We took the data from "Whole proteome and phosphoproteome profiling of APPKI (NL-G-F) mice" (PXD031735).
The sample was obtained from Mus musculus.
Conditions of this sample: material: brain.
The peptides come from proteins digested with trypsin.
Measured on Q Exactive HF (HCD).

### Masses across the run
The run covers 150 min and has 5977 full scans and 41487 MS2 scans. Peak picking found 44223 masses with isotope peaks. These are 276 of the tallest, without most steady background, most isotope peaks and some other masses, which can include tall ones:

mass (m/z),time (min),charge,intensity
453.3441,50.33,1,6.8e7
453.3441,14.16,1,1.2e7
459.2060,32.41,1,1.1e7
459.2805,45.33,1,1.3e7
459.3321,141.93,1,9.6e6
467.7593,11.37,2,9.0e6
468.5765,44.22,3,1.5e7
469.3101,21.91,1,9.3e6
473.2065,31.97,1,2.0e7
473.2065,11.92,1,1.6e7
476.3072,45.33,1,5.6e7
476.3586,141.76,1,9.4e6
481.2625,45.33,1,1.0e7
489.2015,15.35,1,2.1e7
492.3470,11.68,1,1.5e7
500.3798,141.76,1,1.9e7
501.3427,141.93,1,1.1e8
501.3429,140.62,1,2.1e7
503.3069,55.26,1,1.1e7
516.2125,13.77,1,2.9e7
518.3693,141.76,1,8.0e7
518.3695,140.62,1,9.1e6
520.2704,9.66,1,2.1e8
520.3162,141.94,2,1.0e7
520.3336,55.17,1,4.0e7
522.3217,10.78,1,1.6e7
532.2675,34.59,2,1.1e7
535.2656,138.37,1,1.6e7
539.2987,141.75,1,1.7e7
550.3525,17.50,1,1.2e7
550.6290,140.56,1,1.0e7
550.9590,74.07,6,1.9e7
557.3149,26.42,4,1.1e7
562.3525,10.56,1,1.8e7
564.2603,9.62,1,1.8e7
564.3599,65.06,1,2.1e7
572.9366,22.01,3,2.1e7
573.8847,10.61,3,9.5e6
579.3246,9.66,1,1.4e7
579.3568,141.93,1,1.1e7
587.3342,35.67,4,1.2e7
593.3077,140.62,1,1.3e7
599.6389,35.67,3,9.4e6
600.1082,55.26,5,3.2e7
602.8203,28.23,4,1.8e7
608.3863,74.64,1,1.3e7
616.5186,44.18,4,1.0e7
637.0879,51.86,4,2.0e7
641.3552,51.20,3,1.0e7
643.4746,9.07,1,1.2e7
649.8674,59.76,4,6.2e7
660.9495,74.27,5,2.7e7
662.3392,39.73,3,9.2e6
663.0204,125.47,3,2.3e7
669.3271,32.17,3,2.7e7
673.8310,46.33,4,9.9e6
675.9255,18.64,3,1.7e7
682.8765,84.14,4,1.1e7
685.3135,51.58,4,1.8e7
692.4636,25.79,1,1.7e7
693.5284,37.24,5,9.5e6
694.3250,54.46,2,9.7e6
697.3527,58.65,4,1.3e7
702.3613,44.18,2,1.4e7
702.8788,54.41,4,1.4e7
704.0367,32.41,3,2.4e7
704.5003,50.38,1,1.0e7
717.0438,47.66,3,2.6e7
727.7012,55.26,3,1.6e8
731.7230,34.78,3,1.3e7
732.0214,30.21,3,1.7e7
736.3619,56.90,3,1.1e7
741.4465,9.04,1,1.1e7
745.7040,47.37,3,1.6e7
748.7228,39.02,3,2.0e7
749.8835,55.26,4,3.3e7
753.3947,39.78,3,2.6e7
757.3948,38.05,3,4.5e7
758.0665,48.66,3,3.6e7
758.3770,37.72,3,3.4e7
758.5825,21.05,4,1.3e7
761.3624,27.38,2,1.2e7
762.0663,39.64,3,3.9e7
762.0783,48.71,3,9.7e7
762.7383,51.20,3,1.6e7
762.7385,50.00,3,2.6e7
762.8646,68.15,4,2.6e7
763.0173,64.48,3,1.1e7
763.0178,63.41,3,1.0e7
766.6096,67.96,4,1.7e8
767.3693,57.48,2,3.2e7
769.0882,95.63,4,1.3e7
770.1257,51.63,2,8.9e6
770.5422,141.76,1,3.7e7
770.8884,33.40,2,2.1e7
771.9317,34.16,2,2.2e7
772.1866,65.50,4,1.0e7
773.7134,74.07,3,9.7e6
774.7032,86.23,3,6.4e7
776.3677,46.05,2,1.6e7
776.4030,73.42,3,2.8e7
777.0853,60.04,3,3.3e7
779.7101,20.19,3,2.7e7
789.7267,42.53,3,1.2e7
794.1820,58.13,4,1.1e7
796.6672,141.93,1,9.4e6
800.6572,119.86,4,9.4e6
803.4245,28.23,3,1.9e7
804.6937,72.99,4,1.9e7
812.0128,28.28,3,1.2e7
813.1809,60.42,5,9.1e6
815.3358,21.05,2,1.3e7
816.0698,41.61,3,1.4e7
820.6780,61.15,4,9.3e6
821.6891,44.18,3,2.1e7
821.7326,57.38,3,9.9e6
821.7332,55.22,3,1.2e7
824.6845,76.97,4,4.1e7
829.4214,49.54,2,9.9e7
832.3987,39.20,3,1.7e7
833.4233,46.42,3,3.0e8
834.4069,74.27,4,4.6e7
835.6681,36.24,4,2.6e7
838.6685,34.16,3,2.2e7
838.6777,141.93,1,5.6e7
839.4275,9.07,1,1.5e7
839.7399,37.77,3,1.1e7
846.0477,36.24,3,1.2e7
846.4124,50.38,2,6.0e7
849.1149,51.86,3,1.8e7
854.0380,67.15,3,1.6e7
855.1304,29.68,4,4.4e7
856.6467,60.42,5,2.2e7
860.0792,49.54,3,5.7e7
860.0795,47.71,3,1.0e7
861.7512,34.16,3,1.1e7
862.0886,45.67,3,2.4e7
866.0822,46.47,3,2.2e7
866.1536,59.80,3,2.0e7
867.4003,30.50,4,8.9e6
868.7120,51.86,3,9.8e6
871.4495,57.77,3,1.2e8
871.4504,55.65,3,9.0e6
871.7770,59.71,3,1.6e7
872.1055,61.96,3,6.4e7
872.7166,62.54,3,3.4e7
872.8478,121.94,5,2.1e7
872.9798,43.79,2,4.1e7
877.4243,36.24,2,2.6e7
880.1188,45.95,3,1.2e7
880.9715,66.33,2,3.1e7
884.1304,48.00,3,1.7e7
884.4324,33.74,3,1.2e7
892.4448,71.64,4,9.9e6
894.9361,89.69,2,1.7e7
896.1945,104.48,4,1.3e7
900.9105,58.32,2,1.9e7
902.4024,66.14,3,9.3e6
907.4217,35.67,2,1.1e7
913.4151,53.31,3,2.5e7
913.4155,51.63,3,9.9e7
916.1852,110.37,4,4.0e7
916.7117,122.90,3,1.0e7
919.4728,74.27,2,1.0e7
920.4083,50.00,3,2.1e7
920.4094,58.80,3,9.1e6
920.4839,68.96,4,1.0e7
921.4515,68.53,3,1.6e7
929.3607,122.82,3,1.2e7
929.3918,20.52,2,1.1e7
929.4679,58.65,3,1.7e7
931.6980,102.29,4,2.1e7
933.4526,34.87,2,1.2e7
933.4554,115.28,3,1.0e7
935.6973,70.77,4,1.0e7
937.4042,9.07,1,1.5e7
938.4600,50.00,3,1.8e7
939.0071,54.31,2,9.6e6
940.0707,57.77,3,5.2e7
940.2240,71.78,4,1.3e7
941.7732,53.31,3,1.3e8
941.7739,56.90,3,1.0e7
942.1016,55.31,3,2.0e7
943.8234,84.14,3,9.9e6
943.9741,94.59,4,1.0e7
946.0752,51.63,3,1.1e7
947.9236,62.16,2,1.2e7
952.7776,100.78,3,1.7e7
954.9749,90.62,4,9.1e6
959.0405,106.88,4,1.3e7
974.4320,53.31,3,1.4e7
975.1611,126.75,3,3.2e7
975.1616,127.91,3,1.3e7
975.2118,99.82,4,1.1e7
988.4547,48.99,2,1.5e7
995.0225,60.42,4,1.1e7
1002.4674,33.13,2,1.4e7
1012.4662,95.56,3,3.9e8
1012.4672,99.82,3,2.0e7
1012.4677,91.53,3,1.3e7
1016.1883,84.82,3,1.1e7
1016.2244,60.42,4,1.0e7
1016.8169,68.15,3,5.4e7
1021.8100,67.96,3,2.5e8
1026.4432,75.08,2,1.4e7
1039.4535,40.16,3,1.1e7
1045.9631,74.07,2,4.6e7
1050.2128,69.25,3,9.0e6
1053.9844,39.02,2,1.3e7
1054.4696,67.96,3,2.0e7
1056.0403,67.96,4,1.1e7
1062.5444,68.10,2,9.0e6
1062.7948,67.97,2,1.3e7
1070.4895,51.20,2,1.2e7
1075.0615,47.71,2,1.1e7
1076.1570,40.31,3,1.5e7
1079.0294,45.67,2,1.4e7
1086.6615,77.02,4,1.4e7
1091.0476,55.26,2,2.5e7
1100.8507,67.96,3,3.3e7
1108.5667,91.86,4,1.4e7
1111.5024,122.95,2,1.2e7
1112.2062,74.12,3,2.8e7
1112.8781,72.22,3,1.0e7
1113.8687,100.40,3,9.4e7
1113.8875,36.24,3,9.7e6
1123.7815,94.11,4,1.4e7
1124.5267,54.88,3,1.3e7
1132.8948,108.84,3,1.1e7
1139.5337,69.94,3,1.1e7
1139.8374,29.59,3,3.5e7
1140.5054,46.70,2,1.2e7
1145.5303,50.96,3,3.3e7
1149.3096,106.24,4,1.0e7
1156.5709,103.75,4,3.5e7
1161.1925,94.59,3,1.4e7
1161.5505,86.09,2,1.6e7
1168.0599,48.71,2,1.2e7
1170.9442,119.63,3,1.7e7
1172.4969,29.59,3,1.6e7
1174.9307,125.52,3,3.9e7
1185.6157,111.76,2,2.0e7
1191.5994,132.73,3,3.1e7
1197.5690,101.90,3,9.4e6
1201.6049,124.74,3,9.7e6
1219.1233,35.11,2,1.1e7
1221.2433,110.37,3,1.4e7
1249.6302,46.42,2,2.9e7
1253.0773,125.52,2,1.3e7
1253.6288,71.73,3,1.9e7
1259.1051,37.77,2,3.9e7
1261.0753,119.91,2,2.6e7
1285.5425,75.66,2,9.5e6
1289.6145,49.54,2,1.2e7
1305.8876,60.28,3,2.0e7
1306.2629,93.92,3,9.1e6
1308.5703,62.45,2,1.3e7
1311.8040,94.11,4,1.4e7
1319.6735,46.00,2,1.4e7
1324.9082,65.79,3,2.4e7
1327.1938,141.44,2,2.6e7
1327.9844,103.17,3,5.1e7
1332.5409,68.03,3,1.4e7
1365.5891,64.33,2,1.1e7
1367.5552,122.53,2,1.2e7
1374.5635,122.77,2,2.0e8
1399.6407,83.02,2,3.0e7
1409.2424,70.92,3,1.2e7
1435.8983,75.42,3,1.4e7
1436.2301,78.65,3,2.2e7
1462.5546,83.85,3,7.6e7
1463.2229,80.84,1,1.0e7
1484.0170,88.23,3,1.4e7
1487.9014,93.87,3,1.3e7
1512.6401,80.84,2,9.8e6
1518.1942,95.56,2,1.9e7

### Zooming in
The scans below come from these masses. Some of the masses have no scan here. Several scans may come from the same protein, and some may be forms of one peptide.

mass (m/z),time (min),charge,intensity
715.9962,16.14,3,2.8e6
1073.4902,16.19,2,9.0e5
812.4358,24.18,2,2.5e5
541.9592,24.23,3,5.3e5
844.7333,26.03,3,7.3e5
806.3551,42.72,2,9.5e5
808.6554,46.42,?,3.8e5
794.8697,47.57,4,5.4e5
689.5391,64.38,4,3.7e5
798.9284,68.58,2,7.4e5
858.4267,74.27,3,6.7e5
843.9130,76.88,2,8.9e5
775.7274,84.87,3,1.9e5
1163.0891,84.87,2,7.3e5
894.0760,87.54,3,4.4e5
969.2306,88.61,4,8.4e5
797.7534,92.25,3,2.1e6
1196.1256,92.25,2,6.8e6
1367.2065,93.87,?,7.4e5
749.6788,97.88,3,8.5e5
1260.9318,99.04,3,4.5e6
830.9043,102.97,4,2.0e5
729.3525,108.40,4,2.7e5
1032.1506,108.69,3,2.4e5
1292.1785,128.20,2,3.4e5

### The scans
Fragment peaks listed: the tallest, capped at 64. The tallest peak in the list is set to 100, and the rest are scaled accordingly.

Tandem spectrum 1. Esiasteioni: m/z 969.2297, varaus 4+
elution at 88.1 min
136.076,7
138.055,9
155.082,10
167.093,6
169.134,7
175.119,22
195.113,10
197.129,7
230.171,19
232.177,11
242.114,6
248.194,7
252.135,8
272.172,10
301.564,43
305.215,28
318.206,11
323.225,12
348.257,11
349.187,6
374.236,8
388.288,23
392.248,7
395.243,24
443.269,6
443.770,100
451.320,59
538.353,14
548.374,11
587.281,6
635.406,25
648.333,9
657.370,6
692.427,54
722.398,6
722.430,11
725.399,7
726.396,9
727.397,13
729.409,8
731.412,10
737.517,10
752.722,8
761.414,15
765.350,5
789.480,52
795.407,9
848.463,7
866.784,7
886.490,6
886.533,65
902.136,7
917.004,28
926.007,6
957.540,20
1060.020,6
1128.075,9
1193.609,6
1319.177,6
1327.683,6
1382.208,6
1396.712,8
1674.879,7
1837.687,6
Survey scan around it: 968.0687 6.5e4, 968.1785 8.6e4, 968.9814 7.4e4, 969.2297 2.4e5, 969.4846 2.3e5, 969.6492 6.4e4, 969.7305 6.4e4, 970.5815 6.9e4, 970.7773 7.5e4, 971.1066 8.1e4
Fragment ions: y1 at 451.320, y2 at 538.353, y3 at 635.406, y3^2 at 318.206, y4 at 692.427, y5 at 789.480, y5^2 at 395.243, y6 at 886.533, y6^2 at 443.770, b1 at 737.517, b11-H3PO4^2 at 926.007, int(PG) at 155.082, int(PP) at 195.113, int(GPS) at 242.114, int(PPG) at 252.135, int(PPGP) at 349.187, immonium Y at 136.076, whole tag at 305.215
Hits:
  (+304.21)-K(+304.21)ES(+79.97)LSESRDLDGS(+79.97)YDQLTGHPPGPSK(+304.21) as its M+1 isotope (confidence 15%)
  (+304.21)-K(+304.21)ES(+79.97)LSESRDLDGSY(+79.97)DQLTGHPPGPSK(+304.21) as its M+1 isotope (confidence 15%)
  (+304.21)-K(+304.21)ESLS(+79.97)ESRDLDGS(+79.97)YDQLTGHPPGPSK(+304.21) as its M+1 isotope (confidence 10%)
  (+304.21)-K(+304.21)ESLS(+79.97)ESRDLDGSY(+79.97)DQLTGHPPGPSK(+304.21) as its M+1 isotope (confidence 10%)
  something else (confidence 50%)

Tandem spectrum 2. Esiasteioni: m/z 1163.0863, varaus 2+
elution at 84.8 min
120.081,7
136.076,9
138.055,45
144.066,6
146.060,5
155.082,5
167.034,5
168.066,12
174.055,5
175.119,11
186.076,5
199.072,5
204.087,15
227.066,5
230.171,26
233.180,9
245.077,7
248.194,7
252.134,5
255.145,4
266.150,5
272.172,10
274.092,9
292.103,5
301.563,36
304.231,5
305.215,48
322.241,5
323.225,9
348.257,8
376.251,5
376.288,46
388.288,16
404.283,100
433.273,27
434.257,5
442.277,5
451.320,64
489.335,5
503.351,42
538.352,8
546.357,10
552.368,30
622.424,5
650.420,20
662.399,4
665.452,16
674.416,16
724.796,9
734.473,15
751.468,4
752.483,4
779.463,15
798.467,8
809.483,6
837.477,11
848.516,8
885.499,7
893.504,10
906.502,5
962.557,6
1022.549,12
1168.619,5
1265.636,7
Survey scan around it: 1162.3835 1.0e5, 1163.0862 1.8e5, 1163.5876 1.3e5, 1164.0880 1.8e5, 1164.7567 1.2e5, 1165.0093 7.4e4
Fragment ions: y1 at 451.320, y2 at 552.368, y3 at 665.452, b1 at 404.283, b2 at 503.351, b3 at 650.420, b4 at 779.463, b5 at 893.504, b6 at 1022.549, b8 at 1265.636, y4-H3PO4 at 734.473, y5-H3PO4 at 848.516, y6-H3PO4 at 962.557, a1 at 376.288, a3 at 622.424, a4 at 751.468, immonium F at 120.081, whole tag at 305.215
Hits:
  (+304.21)-VVFENEQDNNS(+79.97)LTK(+304.21) (confidence 99%)

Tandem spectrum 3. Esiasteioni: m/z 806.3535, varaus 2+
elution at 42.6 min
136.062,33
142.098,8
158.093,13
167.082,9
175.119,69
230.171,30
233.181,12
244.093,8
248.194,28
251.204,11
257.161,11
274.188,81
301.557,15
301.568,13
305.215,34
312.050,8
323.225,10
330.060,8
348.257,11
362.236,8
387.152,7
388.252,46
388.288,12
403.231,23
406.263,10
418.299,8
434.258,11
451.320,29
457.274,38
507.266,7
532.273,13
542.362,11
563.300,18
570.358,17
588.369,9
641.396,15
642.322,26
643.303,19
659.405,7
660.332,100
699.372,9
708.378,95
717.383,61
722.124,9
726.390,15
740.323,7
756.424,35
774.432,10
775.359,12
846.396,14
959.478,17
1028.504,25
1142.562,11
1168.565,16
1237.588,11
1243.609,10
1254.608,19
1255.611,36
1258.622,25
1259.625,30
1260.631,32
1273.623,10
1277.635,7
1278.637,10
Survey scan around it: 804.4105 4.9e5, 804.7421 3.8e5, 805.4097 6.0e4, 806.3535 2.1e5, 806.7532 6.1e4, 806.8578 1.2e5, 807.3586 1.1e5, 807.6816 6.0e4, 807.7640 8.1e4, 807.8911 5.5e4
Fragment ions: y1 at 175.119, y2 at 274.188, y3 at 403.231, y4 at 532.273, y5 at 660.332, y6 at 775.359, y7 at 846.396, y8 at 959.478, y1-NH3 at 158.093, y2-NH3 at 257.161, y5-H2O at 642.322, y5-NH3 at 643.303, y9-H3PO4 at 1028.504, int(QEE) at 387.152, whole tag at 305.215
Hits:
  (+304.21)-T(+79.97)S(+79.97)LADQEEVR (confidence 99%)

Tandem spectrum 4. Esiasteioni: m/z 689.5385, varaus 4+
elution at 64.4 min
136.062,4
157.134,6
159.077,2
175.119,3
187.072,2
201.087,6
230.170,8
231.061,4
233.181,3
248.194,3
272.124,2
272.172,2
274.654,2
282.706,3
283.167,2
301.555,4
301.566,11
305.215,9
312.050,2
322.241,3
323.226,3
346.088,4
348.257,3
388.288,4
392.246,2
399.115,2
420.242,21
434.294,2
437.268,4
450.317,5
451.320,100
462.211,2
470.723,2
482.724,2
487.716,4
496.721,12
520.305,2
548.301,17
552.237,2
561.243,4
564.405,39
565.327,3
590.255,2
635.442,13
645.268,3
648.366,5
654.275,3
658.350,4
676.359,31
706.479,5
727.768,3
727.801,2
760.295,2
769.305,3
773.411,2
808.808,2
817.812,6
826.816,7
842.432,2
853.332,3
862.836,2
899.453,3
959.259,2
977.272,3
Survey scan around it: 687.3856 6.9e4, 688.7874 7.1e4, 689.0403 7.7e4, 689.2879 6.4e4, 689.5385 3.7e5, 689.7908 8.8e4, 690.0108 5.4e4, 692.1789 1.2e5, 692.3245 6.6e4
Fragment ions: none made
Hits: unidentified

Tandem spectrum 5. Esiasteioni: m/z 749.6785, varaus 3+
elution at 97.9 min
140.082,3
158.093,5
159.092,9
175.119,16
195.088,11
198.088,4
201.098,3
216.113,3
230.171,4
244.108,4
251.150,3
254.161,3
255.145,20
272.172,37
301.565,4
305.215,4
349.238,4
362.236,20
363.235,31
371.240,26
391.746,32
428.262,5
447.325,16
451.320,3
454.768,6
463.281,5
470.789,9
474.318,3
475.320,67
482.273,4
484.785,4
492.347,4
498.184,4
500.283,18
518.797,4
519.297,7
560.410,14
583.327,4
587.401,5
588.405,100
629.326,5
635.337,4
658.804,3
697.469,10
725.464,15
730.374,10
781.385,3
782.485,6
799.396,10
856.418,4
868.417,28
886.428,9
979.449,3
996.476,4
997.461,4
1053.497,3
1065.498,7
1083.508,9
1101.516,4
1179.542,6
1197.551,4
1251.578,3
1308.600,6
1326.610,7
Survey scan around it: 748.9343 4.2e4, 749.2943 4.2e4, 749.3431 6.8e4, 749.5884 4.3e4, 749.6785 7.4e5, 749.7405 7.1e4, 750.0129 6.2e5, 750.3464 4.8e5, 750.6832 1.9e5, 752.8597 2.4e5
Fragment ions: y1 at 175.119, y2 at 272.172, y3 at 371.240, y4 at 500.283, y5 at 629.326, y6 at 730.374, b1 at 362.236, b2 at 475.320, b3 at 588.405, b4 at 725.464, b4^2 at 363.235, b5 at 782.485, b5^2 at 391.746, b6^2 at 484.785, y1-NH3 at 158.093, y2-H2O at 254.161, y2-NH3 at 255.145, y4-H2O at 482.273, y7-H3PO4 at 799.396, y8-H3PO4 at 886.428, b7-H3PO4^2 at 519.297, b8-H3PO4^2 at 583.327, a2 at 447.325, a3 at 560.410, a4 at 697.469, int(HG) at 195.088, int(GW-CO) at 216.113, int(GW) at 244.108, int(LH) at 251.150, immonium W at 159.092, whole tag at 305.215
Hits:
  (+304.21)-GLLHGWS(+79.97)QSS(+79.97)TEEVPR (confidence 80%)
  (+304.21)-GLLHGWS(+79.97)QS(+79.97)STEEVPR (confidence 15%)

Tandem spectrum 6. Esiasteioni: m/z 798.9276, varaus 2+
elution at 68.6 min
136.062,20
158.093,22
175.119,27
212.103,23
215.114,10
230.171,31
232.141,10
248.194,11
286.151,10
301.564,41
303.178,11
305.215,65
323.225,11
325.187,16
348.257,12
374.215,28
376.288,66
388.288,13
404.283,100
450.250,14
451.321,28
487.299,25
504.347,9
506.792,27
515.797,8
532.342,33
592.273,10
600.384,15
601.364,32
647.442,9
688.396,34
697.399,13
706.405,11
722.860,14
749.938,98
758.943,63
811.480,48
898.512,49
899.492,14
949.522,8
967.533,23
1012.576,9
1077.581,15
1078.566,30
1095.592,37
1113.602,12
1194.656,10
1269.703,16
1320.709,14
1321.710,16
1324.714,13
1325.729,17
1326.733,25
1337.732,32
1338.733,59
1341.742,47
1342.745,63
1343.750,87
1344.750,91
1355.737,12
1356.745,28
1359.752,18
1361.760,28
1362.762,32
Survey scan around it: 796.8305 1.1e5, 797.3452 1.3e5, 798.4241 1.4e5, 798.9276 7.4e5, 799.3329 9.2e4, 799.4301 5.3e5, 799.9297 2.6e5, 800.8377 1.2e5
Fragment ions: y1 at 175.119, y2 at 232.141, y3 at 303.178, y4 at 374.215, y5 at 487.299, y6 at 600.384, y8 at 811.480, y9 at 898.512, b1 at 404.283, b2 at 532.342, y1-NH3 at 158.093, y2-NH3 at 215.114, y3-NH3 at 286.151, y7-NH3 at 697.399, y10-H3PO4 at 967.533, y11-H3PO4 at 1095.592, b3-H3PO4 at 601.364, b4-H3PO4 at 688.396, b6-H3PO4 at 899.492, b7-H3PO4 at 1012.576, a1 at 376.288, a2 at 504.347, parent-H3PO4^2 at 749.938, int(PNL) at 325.187, whole tag at 305.215
Hits:
  (+304.21)-VQS(+79.97)SPNLLAAGR (confidence 85%)
  (+304.21)-VQSS(+79.97)PNLLAAGR (confidence 10%)

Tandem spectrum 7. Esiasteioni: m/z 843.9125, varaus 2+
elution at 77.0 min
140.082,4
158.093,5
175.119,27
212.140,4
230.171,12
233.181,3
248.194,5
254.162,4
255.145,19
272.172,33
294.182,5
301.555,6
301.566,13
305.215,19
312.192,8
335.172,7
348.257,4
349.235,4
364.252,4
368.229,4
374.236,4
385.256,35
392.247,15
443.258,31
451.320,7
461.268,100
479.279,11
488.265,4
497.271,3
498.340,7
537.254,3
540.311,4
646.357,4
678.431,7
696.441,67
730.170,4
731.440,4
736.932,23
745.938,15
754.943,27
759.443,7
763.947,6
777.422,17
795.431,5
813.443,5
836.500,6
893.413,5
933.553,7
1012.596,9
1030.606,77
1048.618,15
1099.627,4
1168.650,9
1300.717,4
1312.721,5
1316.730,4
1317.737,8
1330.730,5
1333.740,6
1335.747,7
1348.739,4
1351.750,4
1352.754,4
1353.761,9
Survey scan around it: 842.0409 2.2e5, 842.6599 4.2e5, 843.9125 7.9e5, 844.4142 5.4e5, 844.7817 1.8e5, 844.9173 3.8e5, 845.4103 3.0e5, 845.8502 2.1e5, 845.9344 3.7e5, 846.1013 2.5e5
Fragment ions: y1 at 175.119, y2 at 272.172, y3 at 385.256, y4 at 498.340, y6 at 696.441, b1 at 392.247, y1-NH3 at 158.093, y2-H2O at 254.162, y2-NH3 at 255.145, y3-NH3 at 368.229, y6-H2O at 678.431, y8-H3PO4 at 836.500, y9-H3PO4 at 933.553, y10-H3PO4 at 1030.606, b2-H3PO4 at 461.268, b6-H3PO4 at 893.413, a1 at 364.252, int(PTI-H2O) at 294.182, int(PTI) at 312.192, whole tag at 305.215
Hits:
  (+304.21)-SS(+79.97)PPAS(+79.97)PTIIPR (confidence 98%)

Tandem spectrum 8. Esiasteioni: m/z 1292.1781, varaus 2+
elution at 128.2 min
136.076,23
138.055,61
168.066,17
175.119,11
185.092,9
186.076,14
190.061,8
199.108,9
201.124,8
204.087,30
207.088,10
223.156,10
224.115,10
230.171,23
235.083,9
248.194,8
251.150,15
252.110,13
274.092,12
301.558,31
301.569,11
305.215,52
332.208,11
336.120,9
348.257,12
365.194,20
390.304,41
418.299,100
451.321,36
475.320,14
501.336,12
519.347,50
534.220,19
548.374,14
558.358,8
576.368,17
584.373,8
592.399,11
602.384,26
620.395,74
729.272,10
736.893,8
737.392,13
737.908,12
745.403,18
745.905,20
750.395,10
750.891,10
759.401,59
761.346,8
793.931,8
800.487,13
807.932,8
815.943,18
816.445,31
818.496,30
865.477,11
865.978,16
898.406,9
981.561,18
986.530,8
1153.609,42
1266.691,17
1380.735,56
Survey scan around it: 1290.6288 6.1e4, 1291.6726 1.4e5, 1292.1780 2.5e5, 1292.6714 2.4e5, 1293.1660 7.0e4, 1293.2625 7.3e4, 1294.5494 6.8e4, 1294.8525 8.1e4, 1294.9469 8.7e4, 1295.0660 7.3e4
Fragment ions: b1 at 418.299, b2 at 519.347, b3 at 620.395, b5 at 818.496, b6 at 981.561, b8 at 1153.609, b9 at 1266.691, b10 at 1380.735, b11^2 at 759.401, b12^2 at 815.943, b13^2 at 865.477, b2-H2O at 501.336, b3-H2O at 602.384, b5-H2O at 800.487, b11-H2O^2 at 750.395, b11-NH3^2 at 750.891, b16-NH3^2 at 986.530, a1 at 390.304, a3 at 592.399, int(TP) at 199.108, int(VT) at 201.124, int(HL-CO) at 223.156, int(NH-CO) at 224.115, int(HL) at 251.150, int(NH) at 252.110, int(YGD) at 336.120, int(LNH) at 365.194, int(PTYGD) at 534.220, immonium Y at 136.076, whole tag at 305.215, b12^2 isotope at 816.445, b13^2 isotope at 865.978
Hits:
  (+304.21)-LTTPTYGDLNHLVSATMSGVTT (confidence 90%)

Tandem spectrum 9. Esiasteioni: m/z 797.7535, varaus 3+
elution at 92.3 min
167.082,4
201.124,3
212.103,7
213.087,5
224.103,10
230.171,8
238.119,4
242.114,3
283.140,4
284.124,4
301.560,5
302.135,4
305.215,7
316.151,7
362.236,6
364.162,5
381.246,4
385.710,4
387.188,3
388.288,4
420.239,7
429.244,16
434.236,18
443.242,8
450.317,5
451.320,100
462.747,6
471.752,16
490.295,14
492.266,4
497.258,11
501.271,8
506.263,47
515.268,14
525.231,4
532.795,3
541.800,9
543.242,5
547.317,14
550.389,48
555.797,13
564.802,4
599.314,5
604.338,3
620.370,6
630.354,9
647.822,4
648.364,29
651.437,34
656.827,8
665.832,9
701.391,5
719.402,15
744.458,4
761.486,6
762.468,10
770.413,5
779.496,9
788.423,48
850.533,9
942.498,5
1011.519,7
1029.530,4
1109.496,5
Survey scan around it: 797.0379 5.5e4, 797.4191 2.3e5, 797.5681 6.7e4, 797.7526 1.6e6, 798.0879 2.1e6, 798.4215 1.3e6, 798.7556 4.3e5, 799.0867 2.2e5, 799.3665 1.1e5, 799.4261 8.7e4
Fragment ions: y1 at 451.320, y2 at 550.389, y3 at 651.437, y4 at 779.496, y5 at 850.533, b1 at 362.236, b2 at 490.295, b3 at 547.317, b4 at 648.364, b5 at 719.402, y4-H2O at 761.486, y4-NH3 at 762.468, y4-H2O^2 at 381.246, b4-H2O at 630.354, b5-H2O at 701.391, b6-H3PO4 at 788.423, b8-H3PO4 at 942.498, b9-H3PO4 at 1029.530, b9-H2O at 1109.496, a4 at 620.370, int(TV) at 201.124, int(PGS-H2O) at 224.103, int(PGS) at 242.114, int(VSD-H2O) at 284.124, int(VSD) at 302.135, int(SDL) at 316.151, int(SDLA) at 387.188, int(PGSVSD) at 543.242, whole tag at 305.215
Hits:
  (+304.21)-GQGTAS(+79.97)PGSVSDLAQTVK(+304.21) (confidence 99%)

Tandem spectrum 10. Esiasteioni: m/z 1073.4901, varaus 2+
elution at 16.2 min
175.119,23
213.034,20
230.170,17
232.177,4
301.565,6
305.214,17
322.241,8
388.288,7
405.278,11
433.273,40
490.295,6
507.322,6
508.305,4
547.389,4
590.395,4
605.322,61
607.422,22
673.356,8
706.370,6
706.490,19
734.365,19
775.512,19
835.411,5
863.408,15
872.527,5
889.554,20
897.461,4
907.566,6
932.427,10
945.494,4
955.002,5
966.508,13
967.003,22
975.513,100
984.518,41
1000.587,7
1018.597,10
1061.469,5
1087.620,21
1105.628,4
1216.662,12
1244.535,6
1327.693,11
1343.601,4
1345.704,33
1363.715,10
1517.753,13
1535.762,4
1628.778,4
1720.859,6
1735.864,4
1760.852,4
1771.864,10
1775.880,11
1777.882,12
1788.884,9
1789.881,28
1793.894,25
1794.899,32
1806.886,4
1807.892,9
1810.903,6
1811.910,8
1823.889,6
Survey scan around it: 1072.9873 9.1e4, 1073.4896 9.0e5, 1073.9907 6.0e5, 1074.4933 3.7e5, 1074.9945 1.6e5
Fragment ions: y1 at 175.119, y2 at 607.422, y3 at 706.490, b1 at 433.273, b2 at 490.295, b3 at 605.322, b4 at 734.365, b5 at 863.408, y2-NH3 at 590.395, y4-H3PO4 at 775.512, y5-H3PO4 at 889.554, y6-H3PO4 at 1018.597, b6-H3PO4 at 932.427, b7-H3PO4 at 1061.469, a1 at 405.278, a4 at 706.370, a5 at 835.411, whole tag at 305.214
Hits:
  (+304.21)-QGDEES(+79.97)ENS(+79.97)VK(+304.21)R (confidence 99%)

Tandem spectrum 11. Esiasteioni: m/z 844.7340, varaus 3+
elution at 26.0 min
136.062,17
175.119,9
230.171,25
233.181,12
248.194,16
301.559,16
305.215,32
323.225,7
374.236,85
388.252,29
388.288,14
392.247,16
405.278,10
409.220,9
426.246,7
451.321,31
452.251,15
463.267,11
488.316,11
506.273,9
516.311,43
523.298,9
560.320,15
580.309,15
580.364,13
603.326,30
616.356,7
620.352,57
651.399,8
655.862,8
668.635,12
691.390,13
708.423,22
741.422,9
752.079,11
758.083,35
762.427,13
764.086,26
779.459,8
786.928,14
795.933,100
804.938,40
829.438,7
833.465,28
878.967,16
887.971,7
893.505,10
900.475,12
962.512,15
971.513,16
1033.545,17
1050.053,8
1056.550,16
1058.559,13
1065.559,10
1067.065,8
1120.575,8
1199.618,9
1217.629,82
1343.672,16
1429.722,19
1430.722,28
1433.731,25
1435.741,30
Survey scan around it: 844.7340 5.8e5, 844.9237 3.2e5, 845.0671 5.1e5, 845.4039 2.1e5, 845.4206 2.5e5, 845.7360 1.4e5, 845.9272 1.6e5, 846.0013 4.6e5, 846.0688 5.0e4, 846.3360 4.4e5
Fragment ions: y1 at 451.321, y2 at 580.364, y3 at 651.399, y4 at 708.423, y5 at 779.459, y6 at 893.505, b1 at 452.251, b2 at 580.309, y4-NH3 at 691.390, y5-NH3 at 762.427, y9-H3PO4^2 at 616.356, b2-CH4SO at 516.311, b4-CH4SO at 741.422, whole tag at 305.215
Hits:
  (+304.21)-M(+15.99)QPQS(+79.97)SGSLRS(+79.97)NAGAEK(+304.21) (confidence 35%)
  (+304.21)-M(+15.99)QPQSS(+79.97)GSLRS(+79.97)NAGAEK(+304.21) (confidence 25%)
  (+304.21)-M(+15.99)QPQSSGS(+79.97)LRS(+79.97)NAGAEK(+304.21) (confidence 20%)
  something else (confidence 20%)

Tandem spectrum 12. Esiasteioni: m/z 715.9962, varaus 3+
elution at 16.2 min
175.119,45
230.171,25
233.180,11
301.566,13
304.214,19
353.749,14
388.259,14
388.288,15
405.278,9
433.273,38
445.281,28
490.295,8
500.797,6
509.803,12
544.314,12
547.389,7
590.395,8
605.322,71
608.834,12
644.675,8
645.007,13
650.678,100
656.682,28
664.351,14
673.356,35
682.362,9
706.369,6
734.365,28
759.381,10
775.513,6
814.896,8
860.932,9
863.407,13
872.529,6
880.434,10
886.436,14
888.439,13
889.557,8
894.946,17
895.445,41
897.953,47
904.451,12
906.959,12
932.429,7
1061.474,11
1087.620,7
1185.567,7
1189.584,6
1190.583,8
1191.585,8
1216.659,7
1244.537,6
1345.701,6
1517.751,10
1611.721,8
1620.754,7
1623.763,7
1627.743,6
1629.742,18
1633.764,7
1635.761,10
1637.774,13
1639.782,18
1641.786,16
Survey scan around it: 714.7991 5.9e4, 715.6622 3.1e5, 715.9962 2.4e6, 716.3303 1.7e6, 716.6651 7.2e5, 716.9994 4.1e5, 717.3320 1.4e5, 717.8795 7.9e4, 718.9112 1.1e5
The same neutral mass as scan 10, at another charge and at about the same time. Recurring here: that scan's b1, b2, b3, b4, b5 and y1.
Fragment ions: y1 at 175.119, y2^2 at 304.214, y3^2 at 353.749, b1 at 433.273, b2 at 490.295, b3 at 605.322, b4 at 734.365, b5 at 863.407, y2-NH3 at 590.395, y4-H3PO4 at 775.513, y4-H3PO4^2 at 388.259, y5-H3PO4 at 889.557, y5-H3PO4^2 at 445.281, y6-H3PO4^2 at 509.803, b6-H3PO4 at 932.429, b7-H3PO4 at 1061.474, a1 at 405.278, a4 at 706.369
Hits:
  (+304.21)-QGDEES(+79.97)ENS(+79.97)VK(+304.21)R (confidence 99%)

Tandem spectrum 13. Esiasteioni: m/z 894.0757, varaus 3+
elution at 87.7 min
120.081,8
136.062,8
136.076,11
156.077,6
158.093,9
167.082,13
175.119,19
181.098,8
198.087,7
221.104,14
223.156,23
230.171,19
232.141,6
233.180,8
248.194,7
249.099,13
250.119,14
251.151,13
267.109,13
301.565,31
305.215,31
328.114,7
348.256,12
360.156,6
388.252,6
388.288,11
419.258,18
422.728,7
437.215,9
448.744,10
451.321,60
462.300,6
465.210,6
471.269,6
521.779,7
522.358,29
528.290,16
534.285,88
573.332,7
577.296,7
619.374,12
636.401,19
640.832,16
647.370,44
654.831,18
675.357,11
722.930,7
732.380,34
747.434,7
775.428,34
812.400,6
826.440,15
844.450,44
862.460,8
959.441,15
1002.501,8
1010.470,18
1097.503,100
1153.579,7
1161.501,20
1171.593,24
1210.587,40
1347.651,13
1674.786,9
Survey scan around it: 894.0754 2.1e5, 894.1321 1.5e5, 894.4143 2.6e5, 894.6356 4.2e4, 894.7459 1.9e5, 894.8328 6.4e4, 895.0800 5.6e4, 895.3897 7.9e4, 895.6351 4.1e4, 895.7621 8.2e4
Fragment ions: y1 at 175.119, y2 at 232.141, y9 at 959.441, y11 at 1161.501, b1 at 419.258, b2 at 534.285, b3 at 647.370, b4 at 775.428, y1-NH3 at 158.093, y5-CH4SO at 471.269, y6-CH4SO at 528.290, y7-CH4SO at 675.357, y8-CH4SO at 732.380, y10-CH4SO at 1010.470, y11-CH4SO at 1097.503, y12-CH4SO at 1210.587, y13-CH4SO at 1347.651, y16-CH4SO at 1674.786, b5-H3PO4 at 844.450, b8-H3PO4 at 1171.593, b9-H3PO4^2 at 654.831, b12-H3PO4^2 at 812.400, a3 at 619.374, a4 at 747.434, int(PTEH) at 465.210, immonium F at 120.081, immonium Y at 136.076, whole tag at 305.215
Hits:
  (+304.21)-NDLQS(+79.97)PTEHISDYGFGGVM(+15.99)GR (confidence 85%)
  (+304.21)-NDLQSPT(+79.97)EHISDYGFGGVM(+15.99)GR (confidence 10%)

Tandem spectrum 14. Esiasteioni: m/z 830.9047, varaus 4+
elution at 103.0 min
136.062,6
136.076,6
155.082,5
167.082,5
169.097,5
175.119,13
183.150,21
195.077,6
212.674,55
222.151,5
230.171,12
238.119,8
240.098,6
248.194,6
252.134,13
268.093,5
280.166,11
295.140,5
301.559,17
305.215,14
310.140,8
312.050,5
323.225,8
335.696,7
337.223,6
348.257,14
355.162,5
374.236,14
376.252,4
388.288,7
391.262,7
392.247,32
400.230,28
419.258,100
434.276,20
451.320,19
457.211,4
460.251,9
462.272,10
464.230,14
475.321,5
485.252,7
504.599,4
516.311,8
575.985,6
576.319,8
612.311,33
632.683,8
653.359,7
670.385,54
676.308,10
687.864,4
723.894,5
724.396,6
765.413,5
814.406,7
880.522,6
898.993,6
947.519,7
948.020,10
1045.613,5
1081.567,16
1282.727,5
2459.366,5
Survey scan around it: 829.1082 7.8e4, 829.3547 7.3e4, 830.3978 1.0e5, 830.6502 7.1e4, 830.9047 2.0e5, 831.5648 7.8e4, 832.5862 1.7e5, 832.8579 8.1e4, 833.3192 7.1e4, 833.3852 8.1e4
Fragment ions: y1 at 175.119, y4 at 464.230, y6 at 676.308, b1 at 419.258, b2 at 516.311, b4 at 670.385, b6 at 880.522, y4-CH4SO at 400.230, y6-CH4SO at 612.311, b4-NH3 at 653.359, a1 at 391.262, parent-CH4SO^4 at 814.406, int(PPG) at 252.134, int(PDAA) at 355.162, int(PPGPI) at 462.272, whole tag at 305.215
Hits:
  (+304.21)-NPPGPIS(+79.97)SEPAS(+79.97)PLHTIVIRDPDAAM(+15.99)R as its M+2 isotope (confidence 30%)
  (+304.21)-NPPGPISS(+79.97)EPAS(+79.97)PLHTIVIRDPDAAM(+15.99)R as its M+2 isotope (confidence 30%)
  (+304.21)-NPPGPISSEPAS(+79.97)PLHT(+79.97)IVIRDPDAAM(+15.99)R as its M+2 isotope (confidence 10%)
  (+304.21)-NPPGPIS(+79.97)S(+79.97)EPASPLHTIVIRDPDAAM(+15.99)R as its M+2 isotope (confidence 10%)
  something else (confidence 20%)

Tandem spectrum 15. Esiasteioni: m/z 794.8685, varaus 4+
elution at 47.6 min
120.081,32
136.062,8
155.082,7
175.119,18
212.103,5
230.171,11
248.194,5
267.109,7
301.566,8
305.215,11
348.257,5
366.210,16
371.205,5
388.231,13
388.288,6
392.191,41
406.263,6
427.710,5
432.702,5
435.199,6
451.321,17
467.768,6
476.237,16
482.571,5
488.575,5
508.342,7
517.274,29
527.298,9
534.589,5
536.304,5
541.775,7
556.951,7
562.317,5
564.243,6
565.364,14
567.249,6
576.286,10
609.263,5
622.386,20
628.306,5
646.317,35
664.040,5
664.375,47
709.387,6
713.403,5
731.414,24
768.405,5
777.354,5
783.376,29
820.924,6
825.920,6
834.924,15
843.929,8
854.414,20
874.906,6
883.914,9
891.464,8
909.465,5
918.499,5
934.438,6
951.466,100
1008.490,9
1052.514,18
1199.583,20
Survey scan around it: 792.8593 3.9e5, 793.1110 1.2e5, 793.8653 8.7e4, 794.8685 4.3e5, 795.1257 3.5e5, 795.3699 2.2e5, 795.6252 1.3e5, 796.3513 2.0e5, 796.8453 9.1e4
Fragment ions: y1 at 175.119, y3 at 388.231, y4 at 517.274, y5 at 646.317, y6 at 783.376, y6^2 at 392.191, y7 at 854.414, y7^2 at 427.710, y8 at 951.466, y8^2 at 476.237, y9 at 1052.514, y10 at 1199.583, b6^2 at 541.775, y3-NH3 at 371.205, y5-H2O at 628.306, y8-NH3 at 934.438, b4-H3PO4 at 731.414, b4-H3PO4^2 at 366.210, b7-H3PO4^2 at 576.286, b13-H3PO4^2 at 883.914, int(HE) at 267.109, int(PAHE) at 435.199, int(PAHEE) at 564.243, immonium F at 120.081, whole tag at 305.215
Hits:
  (+304.21)-RNSS(+79.97)PRS(+79.97)PTNSSEIFTPAHEENVR (confidence 60%)
  (+304.21)-RNSS(+79.97)PRSPTNS(+79.97)SEIFTPAHEENVR (confidence 15%)
  (+304.21)-RNSS(+79.97)PRSPTNSS(+79.97)EIFTPAHEENVR (confidence 10%)
  (+304.21)-RNSS(+79.97)PRSPT(+79.97)NSSEIFTPAHEENVR (confidence 10%)

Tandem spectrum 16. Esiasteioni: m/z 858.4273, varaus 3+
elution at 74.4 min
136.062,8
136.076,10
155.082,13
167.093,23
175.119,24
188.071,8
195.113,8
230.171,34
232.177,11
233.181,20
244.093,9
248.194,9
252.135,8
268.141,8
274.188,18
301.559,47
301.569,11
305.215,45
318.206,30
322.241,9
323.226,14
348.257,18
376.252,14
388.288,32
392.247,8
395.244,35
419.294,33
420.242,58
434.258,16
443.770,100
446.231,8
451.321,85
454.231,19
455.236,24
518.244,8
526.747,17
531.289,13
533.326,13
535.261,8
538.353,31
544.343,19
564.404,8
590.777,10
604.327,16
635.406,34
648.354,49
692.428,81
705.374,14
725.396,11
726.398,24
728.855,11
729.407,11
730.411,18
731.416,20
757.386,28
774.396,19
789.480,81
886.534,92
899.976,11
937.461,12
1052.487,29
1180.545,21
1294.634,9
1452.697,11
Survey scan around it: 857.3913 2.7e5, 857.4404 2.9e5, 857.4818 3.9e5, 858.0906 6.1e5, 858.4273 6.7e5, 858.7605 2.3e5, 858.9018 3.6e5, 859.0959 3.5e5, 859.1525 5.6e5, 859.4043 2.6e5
Fragment ions: y1 at 451.321, y2 at 538.353, y3 at 635.406, y3^2 at 318.206, y4 at 692.428, y5 at 789.480, y5^2 at 395.244, y6 at 886.534, y6^2 at 443.770, b1 at 420.242, b2 at 533.326, b3 at 648.354, b4 at 705.374, b5-H3PO4 at 774.396, b6-H3PO4 at 937.461, b7-H3PO4 at 1052.487, b8-H3PO4 at 1180.545, a1 at 392.247, int(PG) at 155.082, int(PP) at 195.113, int(DQ) at 244.093, int(PPG) at 252.135, immonium Y at 136.076, whole tag at 305.215
Hits:
  (+304.21)-DLDGS(+79.97)YDQLTGHPPGPSK(+304.21) as its M+1 isotope (confidence 99%)

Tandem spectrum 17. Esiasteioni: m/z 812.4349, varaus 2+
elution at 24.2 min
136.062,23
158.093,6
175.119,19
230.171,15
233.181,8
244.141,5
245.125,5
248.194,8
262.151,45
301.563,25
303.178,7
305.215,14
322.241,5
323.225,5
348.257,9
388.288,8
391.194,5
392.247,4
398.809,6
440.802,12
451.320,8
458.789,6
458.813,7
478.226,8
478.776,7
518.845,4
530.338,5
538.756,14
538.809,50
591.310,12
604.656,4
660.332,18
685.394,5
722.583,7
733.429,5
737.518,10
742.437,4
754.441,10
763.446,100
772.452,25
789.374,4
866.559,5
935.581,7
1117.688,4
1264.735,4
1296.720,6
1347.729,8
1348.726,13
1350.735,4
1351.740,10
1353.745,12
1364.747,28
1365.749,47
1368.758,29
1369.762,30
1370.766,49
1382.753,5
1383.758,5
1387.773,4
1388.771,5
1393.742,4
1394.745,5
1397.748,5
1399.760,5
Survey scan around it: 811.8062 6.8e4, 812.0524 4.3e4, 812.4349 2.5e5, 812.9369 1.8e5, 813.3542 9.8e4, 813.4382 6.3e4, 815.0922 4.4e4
Fragment ions: y1 at 175.119, y2 at 262.151, y3 at 391.194, y4 at 478.226, y5 at 591.310, b1 at 737.518, b2 at 866.559, y1-NH3 at 158.093, y2-H2O at 244.141, y2-NH3 at 245.125, y6-H3PO4 at 660.332, y7-H3PO4 at 789.374, b3-H3PO4 at 935.581, b6-H3PO4 at 1264.735, parent-H3PO4^2 at 763.446, whole tag at 305.215
Hits:
  (+304.21)-K(+304.21)ES(+79.97)LSESR (confidence 99%)

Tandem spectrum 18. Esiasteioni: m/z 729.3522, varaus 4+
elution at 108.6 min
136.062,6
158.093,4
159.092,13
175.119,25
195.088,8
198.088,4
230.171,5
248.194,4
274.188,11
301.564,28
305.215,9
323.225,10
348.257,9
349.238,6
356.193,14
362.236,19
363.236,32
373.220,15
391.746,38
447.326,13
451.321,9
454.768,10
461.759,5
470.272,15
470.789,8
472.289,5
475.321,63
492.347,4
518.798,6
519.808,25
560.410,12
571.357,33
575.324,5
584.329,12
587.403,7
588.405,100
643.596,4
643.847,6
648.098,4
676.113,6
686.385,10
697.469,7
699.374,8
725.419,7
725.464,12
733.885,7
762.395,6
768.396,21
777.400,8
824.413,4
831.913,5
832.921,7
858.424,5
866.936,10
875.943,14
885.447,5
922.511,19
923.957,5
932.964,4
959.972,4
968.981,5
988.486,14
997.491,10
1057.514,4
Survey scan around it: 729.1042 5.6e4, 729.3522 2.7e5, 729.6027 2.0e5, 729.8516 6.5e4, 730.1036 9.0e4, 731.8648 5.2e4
Fragment ions: y1 at 175.119, y3 at 373.220, y4 at 472.289, y5 at 571.357, y6 at 686.385, y8^2 at 470.272, y9^2 at 519.808, y10^2 at 584.329, y12^2 at 699.374, b1 at 362.236, b2 at 475.321, b3 at 588.405, b4 at 725.464, b4^2 at 363.236, b5^2 at 391.746, y1-NH3 at 158.093, y3-NH3 at 356.193, y8-NH3 at 922.511, y8-NH3^2 at 461.759, y10-H2O^2 at 575.324, y13-H3PO4^2 at 733.885, y14-H3PO4^2 at 777.400, a2 at 447.326, a3 at 560.410, a4 at 697.469, int(HG) at 195.088, immonium W at 159.092, whole tag at 305.215
Hits:
  (+304.21)-GLLHGWS(+79.97)QSS(+79.97)TEEVPRDVVPTR (confidence 75%)
  (+304.21)-GLLHGWSQS(+79.97)S(+79.97)TEEVPRDVVPTR (confidence 10%)
  (+304.21)-GLLHGWS(+79.97)QS(+79.97)STEEVPRDVVPTR (confidence 5%)

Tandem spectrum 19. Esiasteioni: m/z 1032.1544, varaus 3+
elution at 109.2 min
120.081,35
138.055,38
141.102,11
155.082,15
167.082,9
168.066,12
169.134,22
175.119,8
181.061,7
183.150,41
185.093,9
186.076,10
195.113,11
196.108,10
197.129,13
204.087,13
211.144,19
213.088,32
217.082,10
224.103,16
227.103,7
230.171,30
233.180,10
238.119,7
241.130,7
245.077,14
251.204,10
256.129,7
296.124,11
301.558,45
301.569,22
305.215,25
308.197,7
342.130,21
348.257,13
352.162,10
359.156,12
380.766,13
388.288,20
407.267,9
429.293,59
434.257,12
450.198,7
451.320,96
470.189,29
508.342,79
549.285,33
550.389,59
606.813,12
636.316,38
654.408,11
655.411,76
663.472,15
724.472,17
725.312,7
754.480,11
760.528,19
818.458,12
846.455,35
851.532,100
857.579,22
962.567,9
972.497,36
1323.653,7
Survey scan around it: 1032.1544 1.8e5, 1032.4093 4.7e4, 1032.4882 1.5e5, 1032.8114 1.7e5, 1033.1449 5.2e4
Fragment ions: y1 at 451.320, y2 at 508.342, y3 at 655.411, y4 at 754.480, y5 at 851.532, b1 at 434.257, b2 at 549.285, b3 at 636.316, b5 at 846.455, y6-NH3 at 962.567, b7-H3PO4 at 972.497, a5 at 818.458, int(PDE) at 342.130, int(PDEQ) at 470.189, immonium F at 120.081, whole tag at 305.215
Hits:
  (+304.21)-EDSPLGS(+79.97)PGSQPGT(+79.97)PDEQPVFGK(+304.21) (confidence 60%)
  (+304.21)-EDSPLGS(+79.97)PGS(+79.97)QPGTPDEQPVFGK(+304.21) (confidence 25%)

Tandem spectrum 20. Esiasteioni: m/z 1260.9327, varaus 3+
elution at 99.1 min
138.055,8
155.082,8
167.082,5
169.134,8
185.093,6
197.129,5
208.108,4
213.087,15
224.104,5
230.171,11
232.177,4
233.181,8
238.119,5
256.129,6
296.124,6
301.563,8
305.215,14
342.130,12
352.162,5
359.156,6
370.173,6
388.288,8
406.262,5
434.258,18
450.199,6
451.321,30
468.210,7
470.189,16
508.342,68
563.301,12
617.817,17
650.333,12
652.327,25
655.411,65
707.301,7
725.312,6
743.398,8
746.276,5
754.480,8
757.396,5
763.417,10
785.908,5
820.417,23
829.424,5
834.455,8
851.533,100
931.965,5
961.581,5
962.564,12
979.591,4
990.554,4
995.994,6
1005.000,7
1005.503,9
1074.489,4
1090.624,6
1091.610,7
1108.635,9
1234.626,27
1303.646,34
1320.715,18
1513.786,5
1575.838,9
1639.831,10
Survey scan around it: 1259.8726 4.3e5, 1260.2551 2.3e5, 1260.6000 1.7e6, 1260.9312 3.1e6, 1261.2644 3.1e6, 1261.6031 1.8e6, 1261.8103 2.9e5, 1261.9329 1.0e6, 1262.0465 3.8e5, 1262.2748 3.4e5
Fragment ions: y1 at 451.321, y2 at 508.342, y3 at 655.411, y4 at 754.480, y5 at 851.533, y6 at 979.591, y7 at 1108.635, y9 at 1320.715, y12 at 1575.838, b1 at 434.258, b2 at 563.301, b3 at 650.333, b4 at 763.417, b5 at 834.455, b6 at 990.554, b8 at 1234.626, b8^2 at 617.817, y6-NH3 at 962.564, y7-H2O at 1090.624, y7-NH3 at 1091.610, b9-H3PO4 at 1303.646, b9-H3PO4^2 at 652.327, b11-H3PO4 at 1513.786, b11-H3PO4^2 at 757.396, b12-H3PO4^2 at 785.908, b13-H3PO4^2 at 829.424, a1 at 406.262, int(PG) at 155.082, int(SP-H2O) at 167.082, int(PV-CO) at 169.134, int(SP) at 185.093, int(PV) at 197.129, int(PD) at 213.087, int(PGT-H2O) at 238.119, int(PGT) at 256.129, int(PDE) at 342.130, int(PGTPD) at 468.210, int(PDEQ) at 470.189, whole tag at 305.215
Hits:
  (+304.21)-EESLAREDS(+79.97)PLGSPGS(+79.97)QPGTPDEQPVFGK(+304.21) as its M+1 isotope (confidence 65%)
  (+304.21)-EESLAREDS(+79.97)PLGS(+79.97)PGSQPGTPDEQPVFGK(+304.21) as its M+1 isotope (confidence 20%)
  (+304.21)-EESLAREDS(+79.97)PLGSPGSQPGT(+79.97)PDEQPVFGK(+304.21) as its M+1 isotope (confidence 15%)

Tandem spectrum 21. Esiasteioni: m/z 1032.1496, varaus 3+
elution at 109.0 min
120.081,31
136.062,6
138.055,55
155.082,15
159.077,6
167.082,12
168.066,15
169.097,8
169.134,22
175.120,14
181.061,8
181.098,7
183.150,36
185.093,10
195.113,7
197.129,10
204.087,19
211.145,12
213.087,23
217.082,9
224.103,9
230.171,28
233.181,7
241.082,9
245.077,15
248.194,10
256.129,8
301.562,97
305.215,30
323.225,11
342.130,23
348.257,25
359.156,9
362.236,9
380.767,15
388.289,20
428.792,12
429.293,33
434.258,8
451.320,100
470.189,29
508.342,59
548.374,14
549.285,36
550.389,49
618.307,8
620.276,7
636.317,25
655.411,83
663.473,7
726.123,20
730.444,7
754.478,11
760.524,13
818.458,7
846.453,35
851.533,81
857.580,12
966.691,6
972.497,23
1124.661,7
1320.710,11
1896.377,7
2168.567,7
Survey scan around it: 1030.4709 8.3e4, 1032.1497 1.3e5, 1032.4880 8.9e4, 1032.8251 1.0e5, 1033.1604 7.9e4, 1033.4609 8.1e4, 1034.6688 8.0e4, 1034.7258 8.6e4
Fragment ions: y1 at 451.320, y2 at 508.342, y3 at 655.411, y4 at 754.478, y5 at 851.533, y9 at 1320.710, b1 at 434.258, b2 at 549.285, b3 at 636.317, b5 at 846.453, b3-H2O at 618.307, b7-H3PO4 at 972.497, a5 at 818.458, int(PDE) at 342.130, int(PDEQ) at 470.189, immonium F at 120.081, whole tag at 305.215
Hits:
  (+304.21)-EDSPLGS(+79.97)PGSQPGT(+79.97)PDEQPVFGK(+304.21) (confidence 60%)
  (+304.21)-EDSPLGS(+79.97)PGS(+79.97)QPGTPDEQPVFGK(+304.21) (confidence 35%)

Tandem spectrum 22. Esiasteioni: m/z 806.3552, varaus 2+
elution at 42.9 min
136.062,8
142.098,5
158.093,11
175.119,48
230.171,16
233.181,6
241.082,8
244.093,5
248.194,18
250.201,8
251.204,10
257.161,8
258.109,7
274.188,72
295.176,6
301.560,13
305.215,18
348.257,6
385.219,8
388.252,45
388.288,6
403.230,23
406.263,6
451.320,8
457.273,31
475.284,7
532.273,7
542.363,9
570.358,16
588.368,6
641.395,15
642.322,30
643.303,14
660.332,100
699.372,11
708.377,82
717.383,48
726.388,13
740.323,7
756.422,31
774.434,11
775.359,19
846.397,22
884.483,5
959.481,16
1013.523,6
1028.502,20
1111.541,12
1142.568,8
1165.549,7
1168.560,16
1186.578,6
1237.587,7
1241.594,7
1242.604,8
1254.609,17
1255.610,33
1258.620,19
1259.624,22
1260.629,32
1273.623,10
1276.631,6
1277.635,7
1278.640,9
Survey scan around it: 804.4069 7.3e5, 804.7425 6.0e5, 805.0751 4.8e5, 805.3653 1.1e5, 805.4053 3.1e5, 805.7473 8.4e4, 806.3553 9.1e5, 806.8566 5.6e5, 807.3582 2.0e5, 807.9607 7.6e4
Same precursor as scan 3 and at about the same time. Recurring here: scan 3's y1, y2, y3, y4, y5, y6, y7 and y8.
Fragment ions: y1 at 175.119, y2 at 274.188, y3 at 403.230, y4 at 532.273, y5 at 660.332, y6 at 775.359, y7 at 846.397, y8 at 959.481, y1-NH3 at 158.093, y2-NH3 at 257.161, y3-H2O at 385.219, y5-H2O at 642.322, y5-NH3 at 643.303, y9-H3PO4 at 1028.502, whole tag at 305.215
Hits:
  (+304.21)-T(+79.97)S(+79.97)LADQEEVR (confidence 99%)

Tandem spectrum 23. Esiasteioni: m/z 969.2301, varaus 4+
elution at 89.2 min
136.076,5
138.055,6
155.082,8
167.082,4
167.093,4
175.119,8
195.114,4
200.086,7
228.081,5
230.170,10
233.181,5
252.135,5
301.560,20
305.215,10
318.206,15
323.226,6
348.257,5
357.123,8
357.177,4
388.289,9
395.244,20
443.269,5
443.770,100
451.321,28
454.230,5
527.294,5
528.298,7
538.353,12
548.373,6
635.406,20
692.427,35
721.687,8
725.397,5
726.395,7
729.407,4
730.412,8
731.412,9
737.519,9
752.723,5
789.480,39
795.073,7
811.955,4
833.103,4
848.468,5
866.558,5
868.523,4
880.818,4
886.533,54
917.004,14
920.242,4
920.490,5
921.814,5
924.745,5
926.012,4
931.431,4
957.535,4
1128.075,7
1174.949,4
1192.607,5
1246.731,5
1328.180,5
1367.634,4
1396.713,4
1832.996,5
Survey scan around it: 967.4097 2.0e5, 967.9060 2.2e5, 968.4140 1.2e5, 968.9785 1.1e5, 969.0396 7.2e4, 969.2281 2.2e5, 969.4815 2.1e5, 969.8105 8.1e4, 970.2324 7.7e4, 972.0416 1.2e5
Fragment ions: y1 at 451.321, y2 at 538.353, y3 at 635.406, y3^2 at 318.206, y4 at 692.427, y5 at 789.480, y5^2 at 395.244, y6 at 886.533, y6^2 at 443.770, b1 at 737.519, b2 at 866.558, y6-H2O at 868.523, b9-H3PO4^2 at 811.955, b11-H3PO4^2 at 926.012, int(PG) at 155.082, int(PP) at 195.114, int(PPG) at 252.135, int(DQL) at 357.177, immonium Y at 136.076, whole tag at 305.215
Hits:
  (+304.21)-K(+304.21)ES(+79.97)LSESRDLDGS(+79.97)YDQLTGHPPGPSK(+304.21) as its M+1 isotope (confidence 15%)
  (+304.21)-K(+304.21)ES(+79.97)LSESRDLDGSYDQLT(+79.97)GHPPGPSK(+304.21) as its M+1 isotope (confidence 15%)
  (+304.21)-K(+304.21)ES(+79.97)LSESRDLDGSY(+79.97)DQLTGHPPGPSK(+304.21) as its M+1 isotope (confidence 10%)
  (+304.21)-K(+304.21)ESLS(+79.97)ESRDLDGS(+79.97)YDQLTGHPPGPSK(+304.21) as its M+1 isotope (confidence 10%)
  something else (confidence 50%)

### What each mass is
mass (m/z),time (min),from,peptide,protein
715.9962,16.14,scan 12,(+304.21)-QGDEES(+79.97)ENS(+79.97)VK(+304.21)R,Adcy9
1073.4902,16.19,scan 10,(+304.21)-QGDEES(+79.97)ENS(+79.97)VK(+304.21)R,Adcy9
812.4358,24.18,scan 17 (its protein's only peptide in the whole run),(+304.21)-K(+304.21)ES(+79.97)LSESR,Kcnip2 (rests on one peptide)
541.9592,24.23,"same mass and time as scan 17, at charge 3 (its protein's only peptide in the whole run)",(+304.21)-K(+304.21)ES(+79.97)LSESR,Kcnip2 (rests on one peptide)
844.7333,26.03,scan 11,(+304.21)-M(+15.99)QPQS(+79.97)SGSLRS(+79.97)NAGAEK(+304.21) (only a guess),"Bltp1, if the peptide is right"
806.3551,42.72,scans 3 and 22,(+304.21)-T(+79.97)S(+79.97)LADQEEVR,Atp8a1
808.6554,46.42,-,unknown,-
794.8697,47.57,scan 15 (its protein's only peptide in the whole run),(+304.21)-RNSS(+79.97)PRS(+79.97)PTNSSEIFTPAHEENVR (site uncertain),Mcrip1 (rests on one peptide)
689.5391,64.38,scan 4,unknown,-
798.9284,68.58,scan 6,(+304.21)-VQS(+79.97)SPNLLAAGR (site uncertain),Sorbs2
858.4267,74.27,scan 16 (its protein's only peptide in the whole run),(+304.21)-DLDGS(+79.97)YDQLTGHPPGPSK(+304.21) as its M+1 isotope,Kcnip2 (rests on one peptide)
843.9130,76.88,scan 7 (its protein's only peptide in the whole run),(+304.21)-SS(+79.97)PPAS(+79.97)PTIIPR,Map3k9 (rests on one peptide)
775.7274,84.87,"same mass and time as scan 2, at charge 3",(+304.21)-VVFENEQDNNS(+79.97)LTK(+304.21),Bltp1
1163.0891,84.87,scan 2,(+304.21)-VVFENEQDNNS(+79.97)LTK(+304.21),Bltp1
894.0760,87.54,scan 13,(+304.21)-NDLQS(+79.97)PTEHISDYGFGGVM(+15.99)GR (site uncertain),Srgap3
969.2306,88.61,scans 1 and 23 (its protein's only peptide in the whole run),(+304.21)-K(+304.21)ES(+79.97)LSESRDLDGS(+79.97)YDQLTGHPPGPSK(+304.21) as its M+1 isotope (only a guess),"Kcnip2, if the peptide is right (rests on one peptide)"
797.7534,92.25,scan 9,(+304.21)-GQGTAS(+79.97)PGSVSDLAQTVK(+304.21),Adcy9
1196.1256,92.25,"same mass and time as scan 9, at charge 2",(+304.21)-GQGTAS(+79.97)PGSVSDLAQTVK(+304.21),Adcy9
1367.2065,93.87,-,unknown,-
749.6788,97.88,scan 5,(+304.21)-GLLHGWS(+79.97)QSS(+79.97)TEEVPR (site uncertain),Sorbs2
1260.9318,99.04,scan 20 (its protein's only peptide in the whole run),(+304.21)-EESLAREDS(+79.97)PLGSPGS(+79.97)QPGTPDEQPVFGK(+304.21) as its M+1 isotope (site uncertain),Ermn (rests on one peptide)
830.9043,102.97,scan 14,(+304.21)-NPPGPIS(+79.97)SEPAS(+79.97)PLHTIVIRDPDAAM(+15.99)R as its M+2 isotope (only a guess),"Srgap3, if the peptide is right"
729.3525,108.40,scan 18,(+304.21)-GLLHGWS(+79.97)QSS(+79.97)TEEVPRDVVPTR (site uncertain),Sorbs2
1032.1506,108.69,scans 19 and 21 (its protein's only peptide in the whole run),(+304.21)-EDSPLGS(+79.97)PGSQPGT(+79.97)PDEQPVFGK(+304.21) (site uncertain),Ermn (rests on one peptide)
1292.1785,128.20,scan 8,(+304.21)-LTTPTYGDLNHLVSATMSGVTT,Tubb4b (or a close relative)

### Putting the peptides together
- Scans 5, 6 and 18: 3 peptides of Sorbin and SH3 domain-containing protein 2 (Sorbs2, Q3UTJ2). These scans cover residues 25-36 and 568-589 of its 1180 residues.
- Scans 9, 10 and 12: 2 peptides of Adenylate cyclase type 9 (Adcy9, P51830). These scans cover residues 349-360 and 605-622 of its 1353 residues.
- Scans 16 and 17: 2 peptides of Kv channel-interacting protein 2 (Kcnip2, Q3YAB3). These scans cover residues 7-32 of its 270 residues. Scans 1 and 23 may belong here too.
- Scans 19, 20 and 21: 2 peptides of Ermin (Ermn, Q5EBJ4). These scans cover residues 215-243 of its 281 residues.